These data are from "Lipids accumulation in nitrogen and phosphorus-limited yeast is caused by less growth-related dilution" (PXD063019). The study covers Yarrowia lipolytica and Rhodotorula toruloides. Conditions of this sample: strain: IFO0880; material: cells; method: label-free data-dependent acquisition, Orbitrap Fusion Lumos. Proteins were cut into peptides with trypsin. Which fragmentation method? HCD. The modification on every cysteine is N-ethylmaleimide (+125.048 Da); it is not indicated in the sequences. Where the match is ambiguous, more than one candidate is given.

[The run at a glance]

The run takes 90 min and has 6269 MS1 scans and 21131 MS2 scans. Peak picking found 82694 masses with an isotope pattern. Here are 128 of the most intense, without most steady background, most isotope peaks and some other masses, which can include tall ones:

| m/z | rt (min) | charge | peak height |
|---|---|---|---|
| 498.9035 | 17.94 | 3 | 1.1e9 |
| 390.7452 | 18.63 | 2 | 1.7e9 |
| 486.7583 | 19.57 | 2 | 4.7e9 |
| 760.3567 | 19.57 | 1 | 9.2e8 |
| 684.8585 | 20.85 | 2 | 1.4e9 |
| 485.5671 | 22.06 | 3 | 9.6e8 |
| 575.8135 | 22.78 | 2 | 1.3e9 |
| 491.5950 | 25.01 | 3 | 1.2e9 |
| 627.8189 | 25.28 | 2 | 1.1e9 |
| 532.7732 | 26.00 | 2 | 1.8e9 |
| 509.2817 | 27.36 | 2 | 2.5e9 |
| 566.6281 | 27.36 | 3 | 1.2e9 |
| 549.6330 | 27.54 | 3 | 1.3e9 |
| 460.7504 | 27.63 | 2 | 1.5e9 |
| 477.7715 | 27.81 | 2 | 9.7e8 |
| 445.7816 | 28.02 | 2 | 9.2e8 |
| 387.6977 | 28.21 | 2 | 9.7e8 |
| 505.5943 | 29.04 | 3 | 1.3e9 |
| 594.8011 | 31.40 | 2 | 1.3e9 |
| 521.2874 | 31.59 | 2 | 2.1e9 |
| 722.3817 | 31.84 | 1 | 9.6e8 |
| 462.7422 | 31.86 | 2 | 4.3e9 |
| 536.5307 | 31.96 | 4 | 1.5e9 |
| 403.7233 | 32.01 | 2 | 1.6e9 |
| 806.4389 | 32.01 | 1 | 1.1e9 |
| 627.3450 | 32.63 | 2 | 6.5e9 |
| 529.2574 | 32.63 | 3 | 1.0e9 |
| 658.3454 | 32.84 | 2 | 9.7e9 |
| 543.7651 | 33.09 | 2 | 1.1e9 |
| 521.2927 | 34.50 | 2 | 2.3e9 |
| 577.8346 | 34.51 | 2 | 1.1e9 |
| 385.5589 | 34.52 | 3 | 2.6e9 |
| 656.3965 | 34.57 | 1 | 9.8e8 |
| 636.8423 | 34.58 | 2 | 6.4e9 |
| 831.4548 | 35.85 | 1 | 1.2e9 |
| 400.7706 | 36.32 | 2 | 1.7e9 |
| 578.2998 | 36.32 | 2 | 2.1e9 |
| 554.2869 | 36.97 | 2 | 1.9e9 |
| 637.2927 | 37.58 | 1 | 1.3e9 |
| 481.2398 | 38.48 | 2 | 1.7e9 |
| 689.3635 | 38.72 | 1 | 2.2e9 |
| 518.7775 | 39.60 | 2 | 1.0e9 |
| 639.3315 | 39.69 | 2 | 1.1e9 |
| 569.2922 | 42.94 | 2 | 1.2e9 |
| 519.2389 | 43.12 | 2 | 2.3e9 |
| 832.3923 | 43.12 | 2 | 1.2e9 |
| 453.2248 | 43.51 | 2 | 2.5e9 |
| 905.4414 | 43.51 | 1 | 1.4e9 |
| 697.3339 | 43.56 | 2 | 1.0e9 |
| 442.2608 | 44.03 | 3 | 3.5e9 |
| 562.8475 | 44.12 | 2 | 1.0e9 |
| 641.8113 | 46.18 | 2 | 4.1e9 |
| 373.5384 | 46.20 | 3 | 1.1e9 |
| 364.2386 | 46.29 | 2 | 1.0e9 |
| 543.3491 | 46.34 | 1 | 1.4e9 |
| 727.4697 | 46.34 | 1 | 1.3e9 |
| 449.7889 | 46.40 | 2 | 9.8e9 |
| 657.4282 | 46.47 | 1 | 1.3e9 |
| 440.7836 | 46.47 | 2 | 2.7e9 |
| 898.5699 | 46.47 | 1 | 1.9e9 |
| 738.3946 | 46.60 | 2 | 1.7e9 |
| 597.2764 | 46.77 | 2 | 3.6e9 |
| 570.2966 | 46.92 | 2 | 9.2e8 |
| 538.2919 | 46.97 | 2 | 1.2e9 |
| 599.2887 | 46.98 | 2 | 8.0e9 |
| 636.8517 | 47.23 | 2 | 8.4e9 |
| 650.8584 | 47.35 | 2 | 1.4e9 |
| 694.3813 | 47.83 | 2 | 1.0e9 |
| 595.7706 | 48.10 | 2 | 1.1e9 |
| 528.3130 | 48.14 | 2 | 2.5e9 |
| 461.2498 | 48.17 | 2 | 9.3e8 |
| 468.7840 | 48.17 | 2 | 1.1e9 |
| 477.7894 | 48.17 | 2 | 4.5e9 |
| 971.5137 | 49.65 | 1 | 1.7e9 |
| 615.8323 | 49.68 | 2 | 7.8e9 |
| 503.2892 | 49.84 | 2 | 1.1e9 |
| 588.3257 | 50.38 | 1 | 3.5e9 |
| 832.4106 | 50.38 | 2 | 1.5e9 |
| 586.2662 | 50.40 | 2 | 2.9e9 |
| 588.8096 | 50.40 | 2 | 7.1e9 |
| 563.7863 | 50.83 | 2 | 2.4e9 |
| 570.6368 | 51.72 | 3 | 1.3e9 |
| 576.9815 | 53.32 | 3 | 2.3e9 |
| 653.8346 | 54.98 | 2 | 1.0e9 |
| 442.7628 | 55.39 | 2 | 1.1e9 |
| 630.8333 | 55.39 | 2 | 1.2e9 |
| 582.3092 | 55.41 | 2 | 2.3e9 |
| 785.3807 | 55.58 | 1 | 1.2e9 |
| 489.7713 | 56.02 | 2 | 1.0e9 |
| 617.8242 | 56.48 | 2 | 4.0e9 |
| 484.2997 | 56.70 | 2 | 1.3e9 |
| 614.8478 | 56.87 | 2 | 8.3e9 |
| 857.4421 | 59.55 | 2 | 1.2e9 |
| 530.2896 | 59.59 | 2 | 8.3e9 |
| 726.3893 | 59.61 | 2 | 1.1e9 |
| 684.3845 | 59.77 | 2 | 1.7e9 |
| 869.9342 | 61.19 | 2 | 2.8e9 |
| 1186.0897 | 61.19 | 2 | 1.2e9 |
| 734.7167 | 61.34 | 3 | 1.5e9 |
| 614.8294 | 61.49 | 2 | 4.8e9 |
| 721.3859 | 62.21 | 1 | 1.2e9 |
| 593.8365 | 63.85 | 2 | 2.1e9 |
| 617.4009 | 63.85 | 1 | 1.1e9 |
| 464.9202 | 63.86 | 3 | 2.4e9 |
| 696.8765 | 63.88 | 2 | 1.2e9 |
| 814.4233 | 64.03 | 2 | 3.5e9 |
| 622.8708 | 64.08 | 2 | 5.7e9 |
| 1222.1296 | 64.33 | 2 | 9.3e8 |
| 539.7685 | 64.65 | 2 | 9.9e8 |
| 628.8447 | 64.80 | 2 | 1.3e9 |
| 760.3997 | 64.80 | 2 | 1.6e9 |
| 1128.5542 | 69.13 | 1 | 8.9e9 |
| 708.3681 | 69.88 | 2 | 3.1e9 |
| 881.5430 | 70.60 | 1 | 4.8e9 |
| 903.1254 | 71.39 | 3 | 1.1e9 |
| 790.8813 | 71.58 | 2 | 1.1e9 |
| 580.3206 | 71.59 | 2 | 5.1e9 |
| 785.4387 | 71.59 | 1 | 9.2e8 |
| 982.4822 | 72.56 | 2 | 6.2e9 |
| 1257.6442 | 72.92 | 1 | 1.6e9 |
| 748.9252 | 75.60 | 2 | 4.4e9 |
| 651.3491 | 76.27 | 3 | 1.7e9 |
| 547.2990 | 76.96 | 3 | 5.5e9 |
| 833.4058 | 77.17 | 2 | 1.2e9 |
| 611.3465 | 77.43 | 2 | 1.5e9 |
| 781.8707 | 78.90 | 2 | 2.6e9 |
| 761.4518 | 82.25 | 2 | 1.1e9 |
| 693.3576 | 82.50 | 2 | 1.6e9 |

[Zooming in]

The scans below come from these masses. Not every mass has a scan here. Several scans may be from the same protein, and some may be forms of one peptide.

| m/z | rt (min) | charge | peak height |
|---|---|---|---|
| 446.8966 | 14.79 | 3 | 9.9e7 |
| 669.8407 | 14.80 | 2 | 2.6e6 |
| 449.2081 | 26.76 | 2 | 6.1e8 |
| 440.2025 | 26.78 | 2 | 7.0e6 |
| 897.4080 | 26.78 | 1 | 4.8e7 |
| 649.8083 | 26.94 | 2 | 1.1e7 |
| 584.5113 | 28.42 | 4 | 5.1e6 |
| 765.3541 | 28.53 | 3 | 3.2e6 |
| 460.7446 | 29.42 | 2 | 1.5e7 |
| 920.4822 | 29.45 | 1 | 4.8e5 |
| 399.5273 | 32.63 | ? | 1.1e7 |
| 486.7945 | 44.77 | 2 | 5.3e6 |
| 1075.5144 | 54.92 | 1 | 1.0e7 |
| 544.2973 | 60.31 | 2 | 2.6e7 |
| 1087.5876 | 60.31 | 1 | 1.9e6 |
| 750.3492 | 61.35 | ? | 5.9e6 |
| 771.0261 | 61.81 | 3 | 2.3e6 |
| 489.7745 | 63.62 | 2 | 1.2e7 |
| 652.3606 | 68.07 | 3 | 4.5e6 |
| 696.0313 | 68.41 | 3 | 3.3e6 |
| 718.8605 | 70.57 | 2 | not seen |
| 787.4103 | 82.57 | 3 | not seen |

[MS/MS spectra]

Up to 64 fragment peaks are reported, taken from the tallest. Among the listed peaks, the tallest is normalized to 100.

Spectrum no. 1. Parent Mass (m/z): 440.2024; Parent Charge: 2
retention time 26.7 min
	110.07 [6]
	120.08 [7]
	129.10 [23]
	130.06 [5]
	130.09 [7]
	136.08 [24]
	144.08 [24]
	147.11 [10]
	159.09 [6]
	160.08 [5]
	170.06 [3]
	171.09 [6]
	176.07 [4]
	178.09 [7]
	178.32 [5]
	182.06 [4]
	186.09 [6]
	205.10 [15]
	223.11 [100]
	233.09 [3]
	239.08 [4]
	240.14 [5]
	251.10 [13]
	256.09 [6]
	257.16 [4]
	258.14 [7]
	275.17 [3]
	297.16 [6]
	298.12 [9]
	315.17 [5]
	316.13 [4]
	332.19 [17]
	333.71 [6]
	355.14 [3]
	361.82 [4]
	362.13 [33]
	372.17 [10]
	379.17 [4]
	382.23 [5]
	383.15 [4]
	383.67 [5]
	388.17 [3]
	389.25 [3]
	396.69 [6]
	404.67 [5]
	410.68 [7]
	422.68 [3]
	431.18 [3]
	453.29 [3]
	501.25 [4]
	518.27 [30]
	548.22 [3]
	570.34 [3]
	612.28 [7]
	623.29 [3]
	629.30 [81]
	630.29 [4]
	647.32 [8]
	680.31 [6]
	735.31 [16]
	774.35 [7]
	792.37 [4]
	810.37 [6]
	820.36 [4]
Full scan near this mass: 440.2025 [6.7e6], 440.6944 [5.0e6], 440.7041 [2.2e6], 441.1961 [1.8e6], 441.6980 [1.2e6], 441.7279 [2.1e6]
Assignments:
129.10  y1-H2O+
130.09  y1-NH3+
136.08  immonium Y
147.11  y1+
159.09  immonium W
186.09  int. GQ
223.11  a2+
233.09  b2-H2O+
251.10  b2+
257.16  y2-H2O+
258.14  y2-NH3+
275.17  y2+
298.12  int. E[Dehydrated]W
315.17  y3-NH3+
332.19  y3+
355.14  int. E[Dehydrated]WG
362.13  b3+
372.17  int. WGQ
388.17  y6-NH3++
396.69  y6++
518.27  y4+
548.22  b4+
612.28  y5-NH3+
629.30  y5+
774.35  y6-H2O+
792.37  y6+
Shortlist:
1. SYE[Dehydrated]WGQK (90%)

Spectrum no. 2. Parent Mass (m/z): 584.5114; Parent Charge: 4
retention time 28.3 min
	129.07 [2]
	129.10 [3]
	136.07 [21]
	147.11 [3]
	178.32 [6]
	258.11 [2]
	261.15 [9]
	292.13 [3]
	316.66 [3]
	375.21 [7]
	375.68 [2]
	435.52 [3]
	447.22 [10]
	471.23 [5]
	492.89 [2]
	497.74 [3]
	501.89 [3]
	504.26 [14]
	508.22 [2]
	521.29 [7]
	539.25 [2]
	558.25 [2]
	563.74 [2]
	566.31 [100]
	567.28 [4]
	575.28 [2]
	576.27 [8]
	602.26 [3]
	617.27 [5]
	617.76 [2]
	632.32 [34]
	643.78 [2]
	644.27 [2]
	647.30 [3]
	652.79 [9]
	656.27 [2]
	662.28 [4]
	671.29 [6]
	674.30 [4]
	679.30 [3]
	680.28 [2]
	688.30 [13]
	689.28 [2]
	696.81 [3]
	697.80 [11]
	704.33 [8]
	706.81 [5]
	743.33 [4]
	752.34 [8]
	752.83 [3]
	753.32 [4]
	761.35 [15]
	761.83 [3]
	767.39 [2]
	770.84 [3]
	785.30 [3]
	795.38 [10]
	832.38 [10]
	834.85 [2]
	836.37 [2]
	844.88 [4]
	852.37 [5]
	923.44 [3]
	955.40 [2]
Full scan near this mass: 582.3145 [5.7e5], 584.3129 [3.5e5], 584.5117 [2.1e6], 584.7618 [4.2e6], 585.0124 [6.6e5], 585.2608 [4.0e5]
Assignments: no assignments
Shortlist: unidentified

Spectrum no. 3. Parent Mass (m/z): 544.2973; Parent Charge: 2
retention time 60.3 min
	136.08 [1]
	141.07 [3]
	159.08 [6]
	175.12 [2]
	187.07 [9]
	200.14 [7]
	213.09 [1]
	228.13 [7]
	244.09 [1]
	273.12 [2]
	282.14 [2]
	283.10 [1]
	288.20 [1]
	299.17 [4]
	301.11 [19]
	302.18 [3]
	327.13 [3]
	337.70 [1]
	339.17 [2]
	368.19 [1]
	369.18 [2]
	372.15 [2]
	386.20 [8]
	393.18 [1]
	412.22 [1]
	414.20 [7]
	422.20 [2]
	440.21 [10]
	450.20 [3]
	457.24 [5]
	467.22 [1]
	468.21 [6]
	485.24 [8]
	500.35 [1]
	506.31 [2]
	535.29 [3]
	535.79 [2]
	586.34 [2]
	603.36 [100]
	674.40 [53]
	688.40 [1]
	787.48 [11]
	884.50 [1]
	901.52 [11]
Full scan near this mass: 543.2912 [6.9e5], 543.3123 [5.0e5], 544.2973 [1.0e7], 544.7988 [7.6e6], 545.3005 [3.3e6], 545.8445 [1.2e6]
Assignments:
159.08  a2+
175.12  y1+
187.07  b2+
200.14  int. NL-CO
228.13  int. NL
244.09  int. EN
273.12  a3+
283.10  b3-H2O+
288.20  y2+
299.17  int. NLA
301.11  b3+
302.18  y5++
337.70  y6++
386.20  a4+
414.20  b4+
457.24  a5+
467.22  b5-H2O+
468.21  b5-NH3+
485.24  b5+
506.31  y4+
535.29  precursor-H2O++
535.79  precursor-NH3++
586.34  y5-NH3+
603.36  y5+
674.40  y6+
787.48  y7+
884.50  y8-NH3+
901.52  y8+
Shortlist:
1. GENLAPAFLR (99%)

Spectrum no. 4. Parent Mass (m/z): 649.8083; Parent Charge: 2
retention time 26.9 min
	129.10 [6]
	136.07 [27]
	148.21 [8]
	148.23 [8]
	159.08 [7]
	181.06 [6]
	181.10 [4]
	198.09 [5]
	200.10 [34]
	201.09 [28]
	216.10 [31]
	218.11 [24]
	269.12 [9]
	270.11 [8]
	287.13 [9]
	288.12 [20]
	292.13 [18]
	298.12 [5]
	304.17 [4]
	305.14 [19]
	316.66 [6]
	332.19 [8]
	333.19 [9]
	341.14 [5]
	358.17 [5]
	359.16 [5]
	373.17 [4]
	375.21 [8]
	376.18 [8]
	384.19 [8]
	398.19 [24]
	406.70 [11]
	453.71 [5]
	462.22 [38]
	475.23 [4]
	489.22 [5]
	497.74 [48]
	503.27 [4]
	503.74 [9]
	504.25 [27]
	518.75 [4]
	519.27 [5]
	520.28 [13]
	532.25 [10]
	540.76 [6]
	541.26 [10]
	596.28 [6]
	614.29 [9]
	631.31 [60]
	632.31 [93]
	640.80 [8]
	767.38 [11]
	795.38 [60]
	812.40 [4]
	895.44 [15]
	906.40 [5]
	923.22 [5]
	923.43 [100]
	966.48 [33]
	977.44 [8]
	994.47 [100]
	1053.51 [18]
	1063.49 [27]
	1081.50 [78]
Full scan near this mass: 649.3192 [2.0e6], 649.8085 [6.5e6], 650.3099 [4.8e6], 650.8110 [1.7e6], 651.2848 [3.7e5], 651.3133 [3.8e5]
Assignments:
136.07  immonium Y
159.08  int. AS
198.09  int. SQ-H2O
200.10  y2-H2O+
201.09  y2-NH3+
216.10  int. SQ
218.11  y2+
287.13  y3-H2O+
288.12  y3-NH3+
292.13  int. QY
304.17  b2+
305.14  y3+
316.66  b5++
358.17  y4-H2O+
359.16  y4-NH3+
375.21  b3+
376.18  y4+
398.19  b6++
453.71  b7-NH3++
462.22  b7++
489.22  b8-NH3++
497.74  b8++
504.25  b4+
532.25  b9-H2O++
541.26  b9++
596.28  b10-H2O++
632.31  b5+
640.80  precursor-H2O++
767.38  a6+
795.38  b6+
895.44  a7+
906.40  b7-NH3+
923.43  b7+
966.48  a8+
977.44  b8-NH3+
994.47  b8+
1053.51  a9+
1063.49  b9-H2O+
1081.50  b9+
Shortlist:
1. RFAEQYQASQA (99%)

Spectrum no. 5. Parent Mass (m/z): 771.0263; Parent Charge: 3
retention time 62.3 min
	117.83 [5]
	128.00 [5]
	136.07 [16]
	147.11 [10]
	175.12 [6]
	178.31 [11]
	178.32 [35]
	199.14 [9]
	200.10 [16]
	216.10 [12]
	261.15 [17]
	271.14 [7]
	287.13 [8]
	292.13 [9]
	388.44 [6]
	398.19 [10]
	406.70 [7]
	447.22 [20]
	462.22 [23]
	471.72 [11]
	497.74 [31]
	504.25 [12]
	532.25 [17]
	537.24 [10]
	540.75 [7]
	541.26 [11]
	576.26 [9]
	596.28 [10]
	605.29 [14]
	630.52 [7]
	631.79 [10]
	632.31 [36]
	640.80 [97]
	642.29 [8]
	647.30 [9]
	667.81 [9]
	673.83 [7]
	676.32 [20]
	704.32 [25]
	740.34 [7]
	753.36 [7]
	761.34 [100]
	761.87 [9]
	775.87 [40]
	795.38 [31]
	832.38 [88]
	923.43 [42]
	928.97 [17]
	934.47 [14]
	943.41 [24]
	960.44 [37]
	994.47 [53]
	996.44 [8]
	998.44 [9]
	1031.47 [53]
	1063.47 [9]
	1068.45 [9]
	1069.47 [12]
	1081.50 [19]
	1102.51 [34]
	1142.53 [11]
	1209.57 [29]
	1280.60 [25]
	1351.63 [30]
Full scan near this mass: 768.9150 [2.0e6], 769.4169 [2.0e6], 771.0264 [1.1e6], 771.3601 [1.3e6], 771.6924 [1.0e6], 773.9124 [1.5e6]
Relative to scan 4, the neutral mass is about 1012.46 Da heavier. Shared peaks include scan 4's b6+, b6++, b7+, b7++, b8+, b8++, b9+ and b9++.
Assignments:
136.07  immonium Y
147.11  y1+
200.10  int. QA
216.10  int. SQ
261.15  y2+
271.14  int. QAA
287.13  int. QAS
292.13  int. QY
398.19  b6++
447.22  y4+
462.22  b7++
471.72  y10-H2O++
497.74  b8++
504.25  b4+
532.25  b9-H2O++
541.26  b9++
576.26  y5+
596.28  b10-H2O++
605.29  b10++
631.79  b11-H2O++
632.31  b5+
640.80  b11++
647.30  y6+
667.81  b12-NH3++
676.32  b12++
704.32  y7+
740.34  b13++
761.34  y8+
775.87  b14++
795.38  b6+
832.38  y9+
923.43  b7+
943.41  y10-NH3+
960.44  y10+
994.47  b8+
1031.47  y11+
1069.47  y21-NH3++
1081.50  b9+
1102.51  y12+
1209.57  b10+
1280.60  b11+
1351.63  b12+
Shortlist:
1. RFAEQYQASQAAQAGGAEGENK (99%)

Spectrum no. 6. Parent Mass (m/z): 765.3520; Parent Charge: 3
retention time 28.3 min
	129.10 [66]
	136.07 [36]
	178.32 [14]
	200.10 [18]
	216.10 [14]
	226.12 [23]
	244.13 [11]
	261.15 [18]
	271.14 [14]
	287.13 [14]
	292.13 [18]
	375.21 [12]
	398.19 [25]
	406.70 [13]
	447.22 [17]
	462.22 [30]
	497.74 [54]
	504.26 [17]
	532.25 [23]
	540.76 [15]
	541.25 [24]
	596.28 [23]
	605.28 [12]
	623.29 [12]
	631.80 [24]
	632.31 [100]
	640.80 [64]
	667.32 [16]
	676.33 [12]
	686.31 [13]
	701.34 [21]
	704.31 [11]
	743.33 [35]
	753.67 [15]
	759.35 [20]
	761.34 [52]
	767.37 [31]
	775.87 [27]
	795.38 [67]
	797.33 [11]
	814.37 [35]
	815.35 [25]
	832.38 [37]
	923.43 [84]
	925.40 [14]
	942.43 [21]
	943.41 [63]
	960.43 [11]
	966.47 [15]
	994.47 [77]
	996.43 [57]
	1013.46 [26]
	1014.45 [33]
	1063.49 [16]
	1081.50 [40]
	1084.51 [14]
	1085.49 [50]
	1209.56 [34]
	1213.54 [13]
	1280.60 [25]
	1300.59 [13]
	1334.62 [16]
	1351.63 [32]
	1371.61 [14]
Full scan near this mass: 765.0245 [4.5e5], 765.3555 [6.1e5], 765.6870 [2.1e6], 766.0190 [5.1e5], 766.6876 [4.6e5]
Against scan 5, the neutral mass is about 17.02 Da lighter. The peaks in common include scan 5's b11++, b12+, b12++, y2+, y4+, y7+, y8+ and y9+. Shifted by that mass: that scan's y10+ to 943.41, y11+ to 1014.45, y12+ to 1085.49.
Assignments:
129.10  y1-H2O+
136.07  immonium Y
200.10  int. QA
216.10  int. SQ
244.13  y2-NH3+
261.15  y2+
271.14  int. QAA
287.13  int. QAS
292.13  int. QY
375.21  b3+
398.19  b6++
447.22  y4+
462.22  b7++
497.74  b8++
504.26  b4+
532.25  b9-H2O++
541.25  b9++
596.28  b10-H2O++
605.28  b10++
631.80  b11-H2O++
632.31  b5+
640.80  b11++
667.32  b12-H2O++
676.33  b12++
686.31  y15++
704.31  y7+
743.33  y8-H2O+
759.35  precursor-H2O+++
761.34  y8+
795.38  b6+
814.37  y9-H2O+
815.35  y9-NH3+
832.38  y9+
923.43  b7+
925.40  y10-H2O+
943.41  y10+
966.47  a8+
994.47  b8+
996.43  y11-H2O+
1014.45  y11+
1063.49  b9-H2O+
1081.50  b9+
1085.49  y12+
1209.56  b10+
1213.54  y13+
1280.60  b11+
1300.59  y14+
1334.62  b12-NH3+
1351.63  b12+
1371.61  y15+
Shortlist:
1. RFAEQYQASQAAQ[Ammonia-loss]AGGAEGENK (85%)

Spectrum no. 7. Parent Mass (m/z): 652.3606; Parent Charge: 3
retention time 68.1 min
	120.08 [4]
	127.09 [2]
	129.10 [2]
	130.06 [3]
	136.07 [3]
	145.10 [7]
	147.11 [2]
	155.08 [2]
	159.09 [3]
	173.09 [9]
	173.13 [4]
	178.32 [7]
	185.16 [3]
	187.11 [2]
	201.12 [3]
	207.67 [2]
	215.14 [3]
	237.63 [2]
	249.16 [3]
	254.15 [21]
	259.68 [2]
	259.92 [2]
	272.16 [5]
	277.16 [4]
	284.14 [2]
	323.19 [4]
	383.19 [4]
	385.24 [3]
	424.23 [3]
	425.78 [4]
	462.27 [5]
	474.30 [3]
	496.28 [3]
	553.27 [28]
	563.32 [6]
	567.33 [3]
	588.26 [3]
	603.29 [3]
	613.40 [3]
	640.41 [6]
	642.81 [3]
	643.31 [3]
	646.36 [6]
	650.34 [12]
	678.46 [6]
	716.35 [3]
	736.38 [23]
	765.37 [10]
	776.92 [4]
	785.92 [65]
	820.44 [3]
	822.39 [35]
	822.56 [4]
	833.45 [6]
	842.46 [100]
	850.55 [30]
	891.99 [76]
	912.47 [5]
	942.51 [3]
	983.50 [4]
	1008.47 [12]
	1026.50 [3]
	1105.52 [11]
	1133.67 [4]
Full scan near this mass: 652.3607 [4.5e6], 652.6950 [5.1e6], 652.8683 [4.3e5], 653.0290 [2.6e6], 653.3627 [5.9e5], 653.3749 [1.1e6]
Assignments:
145.10  a2+
155.08  b2-H2O+
159.09  immonium W
173.09  b2+
173.13  int. TV-CO
201.12  int. TV
254.15  b3-H2O+
272.16  b3+
284.14  int. PW
383.19  y7++
385.24  b4+
425.78  b8++
462.27  y4+
474.30  b9++
553.27  y10++
563.32  y5+
640.41  b6+
646.36  precursor-H2O+++
650.34  y6+
736.38  y13++
765.37  y7+
776.92  y14-H2O++
785.92  y14++
822.39  y8+
822.56  a8+
833.45  y15-H2O++
842.46  y15++
850.55  b8+
891.99  y16++
942.51  y17++
1008.47  y9+
1105.52  y10+
1133.67  b10+
Shortlist:
1. ATVLVRPLPWGDSTSLSR (99%)

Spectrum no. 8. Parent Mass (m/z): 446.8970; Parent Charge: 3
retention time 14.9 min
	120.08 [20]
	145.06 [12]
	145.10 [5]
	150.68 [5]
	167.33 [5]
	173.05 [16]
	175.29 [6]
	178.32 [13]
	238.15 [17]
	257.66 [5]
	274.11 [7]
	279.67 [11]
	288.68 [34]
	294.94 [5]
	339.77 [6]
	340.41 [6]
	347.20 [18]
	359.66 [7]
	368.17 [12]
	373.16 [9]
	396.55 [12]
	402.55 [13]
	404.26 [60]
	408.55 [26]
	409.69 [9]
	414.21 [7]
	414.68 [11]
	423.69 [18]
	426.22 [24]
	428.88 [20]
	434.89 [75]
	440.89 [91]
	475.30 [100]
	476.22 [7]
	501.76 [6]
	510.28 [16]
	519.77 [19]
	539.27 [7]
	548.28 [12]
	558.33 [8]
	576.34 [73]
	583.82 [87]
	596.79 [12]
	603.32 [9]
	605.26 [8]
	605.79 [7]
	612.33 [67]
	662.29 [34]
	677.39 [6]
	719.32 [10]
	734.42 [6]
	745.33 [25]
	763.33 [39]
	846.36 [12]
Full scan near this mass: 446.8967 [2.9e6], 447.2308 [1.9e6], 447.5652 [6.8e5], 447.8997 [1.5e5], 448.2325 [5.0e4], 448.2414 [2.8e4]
Assignments:
120.08  immonium F
145.06  a2+
173.05  b2+
238.15  y4++
279.67  y5-H2O++
288.68  y5++
373.16  b7-H2O++
404.26  y3+
408.55  y11+++
423.69  b8-H2O++
440.89  precursor-H2O+++
475.30  y4+
476.22  b4+
510.28  y9++
558.33  y5-H2O+
576.34  y5+
583.82  y10++
596.79  b11++
603.32  y11-H2O++
605.26  b5+
612.33  y11++
662.29  b6+
677.39  y6+
734.42  y7+
745.33  b7-H2O+
763.33  b7+
846.36  b8-H2O+
Shortlist:
1. N[Deamidated]GFREGTTATRK (99%)

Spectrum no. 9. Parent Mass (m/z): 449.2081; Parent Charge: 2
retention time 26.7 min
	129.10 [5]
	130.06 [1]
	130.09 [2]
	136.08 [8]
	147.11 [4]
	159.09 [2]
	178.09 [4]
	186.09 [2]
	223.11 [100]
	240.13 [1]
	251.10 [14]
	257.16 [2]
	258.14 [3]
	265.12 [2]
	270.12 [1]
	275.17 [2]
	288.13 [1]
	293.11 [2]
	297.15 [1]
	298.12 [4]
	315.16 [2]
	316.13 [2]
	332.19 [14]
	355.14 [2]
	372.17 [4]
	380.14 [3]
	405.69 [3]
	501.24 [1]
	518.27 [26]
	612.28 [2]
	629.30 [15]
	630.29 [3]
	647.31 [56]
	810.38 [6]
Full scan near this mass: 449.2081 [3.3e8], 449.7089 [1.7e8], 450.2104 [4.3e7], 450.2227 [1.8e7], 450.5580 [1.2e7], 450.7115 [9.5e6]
Relative to scan 1, this peptide measures about 18.01 Da heavier. Recurring here: that scan's b2+, y1+, y2+, y3+ and y4+. Shifted by that mass, divided by the ion's charge: scan 1's b3+ to 380.14, y5+ to 647.31, y6+ to 810.38, y6++ to 405.69.
Assignments:
129.10  y1-H2O+
130.09  y1-NH3+
136.08  immonium Y
147.11  y1+
159.09  immonium W
186.09  int. GQ
223.11  a2+
251.10  b2+
257.16  y2-H2O+
258.14  y2-NH3+
265.12  int. YE-CO
275.17  y2+
288.13  int. EW-CO
293.11  int. YE
298.12  int. EW-H2O
315.16  y3-NH3+
316.13  int. EW
332.19  y3+
372.17  int. WGQ
380.14  b3+
405.69  y6++
518.27  y4+
629.30  y5-H2O+
630.29  y5-NH3+
647.31  y5+
810.38  y6+
Shortlist:
1. SYEWGQK (99%)

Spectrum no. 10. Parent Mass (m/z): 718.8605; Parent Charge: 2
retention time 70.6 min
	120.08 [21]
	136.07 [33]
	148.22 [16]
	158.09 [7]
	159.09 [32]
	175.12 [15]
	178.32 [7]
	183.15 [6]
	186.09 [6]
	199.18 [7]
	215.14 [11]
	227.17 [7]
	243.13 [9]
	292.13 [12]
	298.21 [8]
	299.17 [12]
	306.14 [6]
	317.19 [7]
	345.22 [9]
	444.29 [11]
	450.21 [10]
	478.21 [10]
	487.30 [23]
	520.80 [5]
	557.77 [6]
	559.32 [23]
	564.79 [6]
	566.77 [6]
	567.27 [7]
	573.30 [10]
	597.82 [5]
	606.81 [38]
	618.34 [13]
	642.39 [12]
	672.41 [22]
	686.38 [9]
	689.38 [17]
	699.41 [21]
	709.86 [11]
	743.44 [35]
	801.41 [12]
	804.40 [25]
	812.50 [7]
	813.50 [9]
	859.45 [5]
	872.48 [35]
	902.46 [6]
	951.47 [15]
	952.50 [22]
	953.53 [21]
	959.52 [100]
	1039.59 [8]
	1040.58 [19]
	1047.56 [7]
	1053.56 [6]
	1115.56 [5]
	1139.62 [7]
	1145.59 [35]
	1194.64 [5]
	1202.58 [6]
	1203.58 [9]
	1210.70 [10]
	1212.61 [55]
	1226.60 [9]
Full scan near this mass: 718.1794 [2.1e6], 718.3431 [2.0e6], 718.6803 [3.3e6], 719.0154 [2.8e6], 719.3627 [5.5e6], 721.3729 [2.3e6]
Assignments:
136.07  immonium Y
158.09  y1-NH3+
159.09  immonium W
175.12  y1+
292.13  b3+
345.22  y3+
444.29  y4+
450.21  a4+
478.21  b4+
559.32  y5+
564.79  y10-NH3++
573.30  y10++
672.41  y6+
709.86  precursor-H2O++
743.44  y7+
872.48  y8+
959.52  y9+
1145.59  y10+
Shortlist:
1. AGYWSEAIDVAVR (99%)

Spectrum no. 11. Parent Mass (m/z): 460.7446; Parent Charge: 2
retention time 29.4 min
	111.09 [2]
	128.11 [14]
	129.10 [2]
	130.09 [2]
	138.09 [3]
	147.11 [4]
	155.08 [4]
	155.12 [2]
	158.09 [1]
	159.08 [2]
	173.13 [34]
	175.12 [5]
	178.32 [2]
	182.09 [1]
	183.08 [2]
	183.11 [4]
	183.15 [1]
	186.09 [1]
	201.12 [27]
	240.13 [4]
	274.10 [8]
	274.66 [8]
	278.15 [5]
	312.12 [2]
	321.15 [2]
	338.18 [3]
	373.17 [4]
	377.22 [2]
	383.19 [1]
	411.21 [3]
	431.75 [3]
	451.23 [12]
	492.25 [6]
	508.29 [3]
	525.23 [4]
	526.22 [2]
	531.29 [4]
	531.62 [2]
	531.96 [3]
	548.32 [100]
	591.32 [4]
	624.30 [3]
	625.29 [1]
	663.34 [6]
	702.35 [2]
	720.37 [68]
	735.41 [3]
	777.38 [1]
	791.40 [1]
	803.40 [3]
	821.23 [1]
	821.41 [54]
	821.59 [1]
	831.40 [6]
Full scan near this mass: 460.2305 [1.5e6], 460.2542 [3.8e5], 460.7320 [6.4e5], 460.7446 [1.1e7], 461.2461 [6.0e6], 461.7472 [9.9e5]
Assignments:
158.09  y1-NH3+
159.08  int. TG
173.13  a2+
175.12  y1+
183.11  b2-H2O+
201.12  b2+
240.13  b3-H2O+
274.10  int. TGD
274.66  y4++
321.15  y2-NH3+
338.18  y2+
373.17  b4+
383.19  int. GDPI
411.21  y7++
531.29  y4-NH3+
548.32  y4+
663.34  y5+
702.35  y6-H2O+
720.37  y6+
803.40  y7-H2O+
821.41  y7+
Shortlist:
1. VTGDPIYR (99%)

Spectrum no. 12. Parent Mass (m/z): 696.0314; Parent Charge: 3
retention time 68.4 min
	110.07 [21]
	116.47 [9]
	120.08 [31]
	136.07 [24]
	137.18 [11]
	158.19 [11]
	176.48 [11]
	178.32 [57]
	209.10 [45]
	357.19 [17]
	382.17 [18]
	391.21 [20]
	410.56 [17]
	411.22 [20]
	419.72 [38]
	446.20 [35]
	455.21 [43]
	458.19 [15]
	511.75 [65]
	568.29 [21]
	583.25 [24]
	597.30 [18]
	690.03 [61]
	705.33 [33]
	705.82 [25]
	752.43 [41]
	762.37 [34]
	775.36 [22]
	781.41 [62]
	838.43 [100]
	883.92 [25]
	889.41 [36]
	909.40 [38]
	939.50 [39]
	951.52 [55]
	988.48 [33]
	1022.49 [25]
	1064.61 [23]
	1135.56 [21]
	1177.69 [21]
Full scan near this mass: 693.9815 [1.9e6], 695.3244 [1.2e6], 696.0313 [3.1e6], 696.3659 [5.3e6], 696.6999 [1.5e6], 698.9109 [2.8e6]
Assignments:
110.07  immonium H
120.08  immonium F
209.10  b2+
382.17  b8-H2O++
391.21  y7++
419.72  y8++
446.20  b9-H2O++
455.21  b9++
511.75  b10++
568.29  b11++
583.25  b6+
690.03  precursor-H2O+++
752.43  y14++
781.41  y7+
838.43  y8+
909.40  b9+
939.50  y18++
951.52  y9+
1022.49  b10+
1064.61  y10+
1135.56  b11+
1177.69  y11+
Shortlist:
1. HATASDPTQLLLGPFHGRPA (90%)

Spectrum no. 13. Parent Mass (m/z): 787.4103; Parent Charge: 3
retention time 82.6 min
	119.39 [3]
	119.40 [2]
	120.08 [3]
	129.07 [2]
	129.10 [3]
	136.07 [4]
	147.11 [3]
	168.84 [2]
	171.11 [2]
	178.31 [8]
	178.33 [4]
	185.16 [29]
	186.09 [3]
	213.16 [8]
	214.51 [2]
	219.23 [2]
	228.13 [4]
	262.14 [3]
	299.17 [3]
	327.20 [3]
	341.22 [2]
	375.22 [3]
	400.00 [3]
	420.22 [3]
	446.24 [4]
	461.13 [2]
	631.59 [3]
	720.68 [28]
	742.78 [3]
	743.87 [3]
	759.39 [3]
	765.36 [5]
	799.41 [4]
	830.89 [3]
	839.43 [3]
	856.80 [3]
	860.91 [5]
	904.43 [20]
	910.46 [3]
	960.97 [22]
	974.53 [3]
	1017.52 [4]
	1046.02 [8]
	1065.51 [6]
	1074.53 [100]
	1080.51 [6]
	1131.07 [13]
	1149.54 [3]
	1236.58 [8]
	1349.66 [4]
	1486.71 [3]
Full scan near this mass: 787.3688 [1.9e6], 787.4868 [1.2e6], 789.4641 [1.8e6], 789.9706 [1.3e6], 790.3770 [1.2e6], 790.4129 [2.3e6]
Assignments:
129.10  y1-H2O+
136.07  immonium Y
147.11  y1+
171.11  int. LG
185.16  a2+
213.16  b2+
228.13  int. LGG
262.14  y2+
327.20  b4+
341.22  int. LGGL
375.22  y3+
743.87  y13++
860.91  y15++
904.43  y16++
960.97  y17++
1017.52  y18++
1046.02  y19++
1065.51  y20-H2O++
1074.53  y20++
1131.07  y21++
1149.54  y10+
1236.58  y11+
1349.66  y12+
1486.71  y13+
Shortlist:
1. VLGGLLSAYHLSGETDQMLLDK (99%)

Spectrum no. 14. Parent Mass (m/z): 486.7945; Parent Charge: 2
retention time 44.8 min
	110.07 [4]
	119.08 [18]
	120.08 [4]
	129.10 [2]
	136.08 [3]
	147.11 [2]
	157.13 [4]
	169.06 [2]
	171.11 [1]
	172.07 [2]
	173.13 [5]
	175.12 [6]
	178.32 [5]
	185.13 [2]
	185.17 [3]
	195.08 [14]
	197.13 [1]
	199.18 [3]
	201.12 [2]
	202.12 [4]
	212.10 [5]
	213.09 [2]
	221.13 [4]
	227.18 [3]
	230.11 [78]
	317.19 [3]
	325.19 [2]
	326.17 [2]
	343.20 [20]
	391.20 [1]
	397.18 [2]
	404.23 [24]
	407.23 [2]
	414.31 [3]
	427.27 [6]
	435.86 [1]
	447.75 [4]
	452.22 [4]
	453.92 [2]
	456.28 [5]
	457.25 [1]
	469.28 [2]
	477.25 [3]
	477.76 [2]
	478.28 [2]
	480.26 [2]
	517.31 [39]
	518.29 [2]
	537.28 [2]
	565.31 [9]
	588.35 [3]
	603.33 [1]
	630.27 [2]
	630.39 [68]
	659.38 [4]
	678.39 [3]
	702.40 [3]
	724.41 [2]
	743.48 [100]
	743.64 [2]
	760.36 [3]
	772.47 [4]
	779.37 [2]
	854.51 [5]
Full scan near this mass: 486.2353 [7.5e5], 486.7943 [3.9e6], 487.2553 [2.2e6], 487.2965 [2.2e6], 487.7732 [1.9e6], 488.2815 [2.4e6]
Assignments:
173.13  int. LS-CO
175.12  y1+
199.18  int. IL-CO
201.12  int. LS
202.12  a2+
212.10  b2-H2O+
213.09  b2-NH3+
227.18  int. IL
230.11  b2+
317.19  y3+
325.19  b3-H2O+
326.17  b3-NH3+
343.20  b3+
404.23  y4+
427.27  y8-H2O++
456.28  b4+
478.28  precursor-NH3++
517.31  y5+
630.39  y6+
743.48  y7+
854.51  y8-NH3+
Shortlist:
1. TQILLSAAR (98%)

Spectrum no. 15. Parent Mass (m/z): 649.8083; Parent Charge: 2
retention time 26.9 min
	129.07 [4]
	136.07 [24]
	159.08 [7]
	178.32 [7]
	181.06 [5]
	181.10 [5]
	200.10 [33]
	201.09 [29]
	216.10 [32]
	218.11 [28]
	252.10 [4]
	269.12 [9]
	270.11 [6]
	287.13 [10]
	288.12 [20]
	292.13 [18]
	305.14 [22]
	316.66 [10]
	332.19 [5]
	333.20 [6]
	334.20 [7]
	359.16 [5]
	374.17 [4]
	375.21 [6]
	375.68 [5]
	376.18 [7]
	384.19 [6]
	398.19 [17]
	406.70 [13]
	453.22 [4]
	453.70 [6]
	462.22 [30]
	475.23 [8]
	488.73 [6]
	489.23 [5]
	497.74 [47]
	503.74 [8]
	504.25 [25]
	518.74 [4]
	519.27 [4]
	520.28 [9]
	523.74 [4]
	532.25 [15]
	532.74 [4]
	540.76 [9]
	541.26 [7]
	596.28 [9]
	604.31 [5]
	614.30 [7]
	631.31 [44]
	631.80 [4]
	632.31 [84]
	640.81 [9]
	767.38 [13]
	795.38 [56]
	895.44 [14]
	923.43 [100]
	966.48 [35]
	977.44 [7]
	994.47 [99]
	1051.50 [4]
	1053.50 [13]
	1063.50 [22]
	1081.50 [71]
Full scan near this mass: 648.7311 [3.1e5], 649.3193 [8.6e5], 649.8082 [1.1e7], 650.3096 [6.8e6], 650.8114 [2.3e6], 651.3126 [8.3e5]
Same precursor as scan 4 and at about the same time. Shared peaks include scan 4's b7++, b8+, b8++, b9+, b9++, y2+, y3+ and y4+.
Assignments:
136.07  immonium Y
159.08  int. AS
200.10  y2-H2O+
201.09  y2-NH3+
216.10  int. SQ
218.11  y2+
287.13  y3-H2O+
288.12  y3-NH3+
292.13  int. QY
305.14  y3+
316.66  b5++
359.16  y4-NH3+
375.21  b3+
376.18  y4+
398.19  b6++
453.22  b7-H2O++
453.70  b7-NH3++
462.22  b7++
488.73  b8-H2O++
489.23  b8-NH3++
497.74  b8++
504.25  b4+
532.25  b9-H2O++
532.74  b9-NH3++
541.26  b9++
596.28  b10-H2O++
604.31  a5+
632.31  b5+
640.81  precursor-H2O++
767.38  a6+
795.38  b6+
895.44  a7+
923.43  b7+
966.48  a8+
977.44  b8-NH3+
994.47  b8+
1053.50  a9+
1063.50  b9-H2O+
1081.50  b9+
Shortlist:
1. RFAEQYQASQA (99%)

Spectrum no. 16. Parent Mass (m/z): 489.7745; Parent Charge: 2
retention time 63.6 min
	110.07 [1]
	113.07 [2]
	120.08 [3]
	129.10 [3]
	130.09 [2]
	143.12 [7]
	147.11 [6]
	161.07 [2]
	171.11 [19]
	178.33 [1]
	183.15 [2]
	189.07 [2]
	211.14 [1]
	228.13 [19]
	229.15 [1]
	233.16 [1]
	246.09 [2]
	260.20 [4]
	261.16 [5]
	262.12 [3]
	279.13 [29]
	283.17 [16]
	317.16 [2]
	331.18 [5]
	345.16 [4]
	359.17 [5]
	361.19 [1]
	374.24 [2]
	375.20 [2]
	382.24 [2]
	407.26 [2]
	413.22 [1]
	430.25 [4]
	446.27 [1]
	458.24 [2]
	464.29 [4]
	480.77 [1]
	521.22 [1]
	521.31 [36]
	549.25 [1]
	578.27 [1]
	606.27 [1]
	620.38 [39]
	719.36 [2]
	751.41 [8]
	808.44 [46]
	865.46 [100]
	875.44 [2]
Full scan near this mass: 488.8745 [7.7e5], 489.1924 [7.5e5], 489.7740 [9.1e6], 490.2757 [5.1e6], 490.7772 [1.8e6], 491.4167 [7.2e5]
Assignments:
120.08  immonium F
129.10  y1-H2O+
130.09  y1-NH3+
143.12  a2+
147.11  y1+
161.07  int. GM-CO
171.11  b2+
189.07  int. GM
228.13  b3+
246.09  int. GGM
260.20  y2+
261.16  y5++
262.12  int. GGF
331.18  a4+
345.16  int. GGMV
359.17  b4+
361.19  int. VGGF
375.20  int. GGFL
407.26  y3+
430.25  a5+
446.27  y4-H2O+
458.24  b5+
464.29  y4+
480.77  precursor-H2O++
521.31  y5+
620.38  y6+
719.36  b8+
751.41  y7+
808.44  y8+
865.46  y9+
Shortlist:
1. LGGMVGGFLK (99%)

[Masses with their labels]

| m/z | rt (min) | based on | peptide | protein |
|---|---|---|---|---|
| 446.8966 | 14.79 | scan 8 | N[Deamidated]GFREGTTATRK | Ribosomal protein L37 (A0A0K3C732) |
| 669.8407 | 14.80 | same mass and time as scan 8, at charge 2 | N[Deamidated]GFREGTTATRK | Ribosomal protein L37 (A0A0K3C732) |
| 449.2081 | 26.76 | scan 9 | SYEWGQK | Ribosomal protein L37 (A0A0K3C732) |
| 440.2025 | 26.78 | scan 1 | SYE[Dehydrated]WGQK | Ribosomal protein L37 (A0A0K3C732) |
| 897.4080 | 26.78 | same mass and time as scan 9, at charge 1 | SYEWGQK | Ribosomal protein L37 (A0A0K3C732) |
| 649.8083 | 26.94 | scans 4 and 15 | RFAEQYQASQA | Nascent polypeptide-associated complex subunit beta (A0A061AKA2) |
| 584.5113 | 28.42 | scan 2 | no label | - |
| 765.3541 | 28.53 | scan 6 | RFAEQYQASQAAQ[Ammonia-loss]AGGAEGENK | Nascent polypeptide-associated complex subunit beta (A0A061AKA2) |
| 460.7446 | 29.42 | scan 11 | VTGDPIYR | alpha-1,2-Mannosidase (A0A2T0AIP5) |
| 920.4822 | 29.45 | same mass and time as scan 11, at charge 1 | VTGDPIYR | alpha-1,2-Mannosidase (A0A2T0AIP5) |
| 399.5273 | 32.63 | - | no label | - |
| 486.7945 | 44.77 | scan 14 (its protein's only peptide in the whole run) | TQILLSAAR | Ribonuclease P/MRP protein subunit POP5 (A0A061BHI3) (rests on one peptide) |
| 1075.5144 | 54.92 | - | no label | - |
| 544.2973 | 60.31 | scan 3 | GENLAPAFLR | BY PROTMAP: gi|472583343|gb|EMS20986.1| Glutathione S-transferase [Rhodosporidium toruloides NP11] gi|647401746|emb|CDR48101.1| RHTO0S16e01266g1_1 [Rhodosporidium toruloides] (A0A0K3CDI5) |
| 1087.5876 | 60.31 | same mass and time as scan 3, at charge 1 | GENLAPAFLR | BY PROTMAP: gi|472583343|gb|EMS20986.1| Glutathione S-transferase [Rhodosporidium toruloides NP11] gi|647401746|emb|CDR48101.1| RHTO0S16e01266g1_1 [Rhodosporidium toruloides] (A0A0K3CDI5) |
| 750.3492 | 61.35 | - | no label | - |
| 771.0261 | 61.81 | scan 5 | RFAEQYQASQAAQAGGAEGENK | Nascent polypeptide-associated complex subunit beta (A0A061AKA2) |
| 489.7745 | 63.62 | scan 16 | LGGMVGGFLK | BY PROTMAP: gi|472583343|gb|EMS20986.1| Glutathione S-transferase [Rhodosporidium toruloides NP11] gi|647401746|emb|CDR48101.1| RHTO0S16e01266g1_1 [Rhodosporidium toruloides] (A0A0K3CDI5) |
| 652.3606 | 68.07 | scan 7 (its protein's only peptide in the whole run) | ATVLVRPLPWGDSTSLSR | Putative methyltransferase-domain containing protein (A0A2T0AD24) (rests on one peptide) |
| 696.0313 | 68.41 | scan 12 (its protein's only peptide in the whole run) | HATASDPTQLLLGPFHGRPA | GAF domain-like protein (A0A0K3CLK8) (rests on one peptide) |
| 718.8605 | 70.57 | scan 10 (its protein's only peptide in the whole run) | AGYWSEAIDVAVR | Conserved oligomeric Golgi complex subunit 8 (A0A0K3CQW9) (rests on one peptide) |
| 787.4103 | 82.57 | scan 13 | VLGGLLSAYHLSGETDQMLLDK | alpha-1,2-Mannosidase (A0A2T0AIP5) |

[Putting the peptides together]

- Scans 1, 8 and 9: 2 peptides of Ribosomal protein L37 (FGENESH: predicted gene_1.338, A0A0K3C732). These scans cover residues 50-56 and 80-91 of its 95 residues.
- Scans 3 and 16: 2 peptides of BY PROTMAP: gi|472583343|gb|EMS20986.1| Glutathione S-transferase [Rhodosporidium toruloides NP11] gi|647401746|emb|CDR48101.1| RHTO0S16e01266g1_1 [Rhodosporidium toruloides] (FGENESH: predicted gene_2.276, A0A0K3CDI5). These scans cover residues 47-56 and 152-161 of its 310 residues.
- Scans 4, 5, 6 and 15: 2 peptides of Nascent polypeptide-associated complex subunit beta (RHTO0S_01e06458g, A0A061AKA2). These scans cover residues 123-144 of its 172 residues.
- Scans 11 and 13: 2 peptides of alpha-1,2-Mannosidase (AAT19DRAFT_8932, A0A2T0AIP5). These scans cover residues 175-196 and 486-493 of its 576 residues.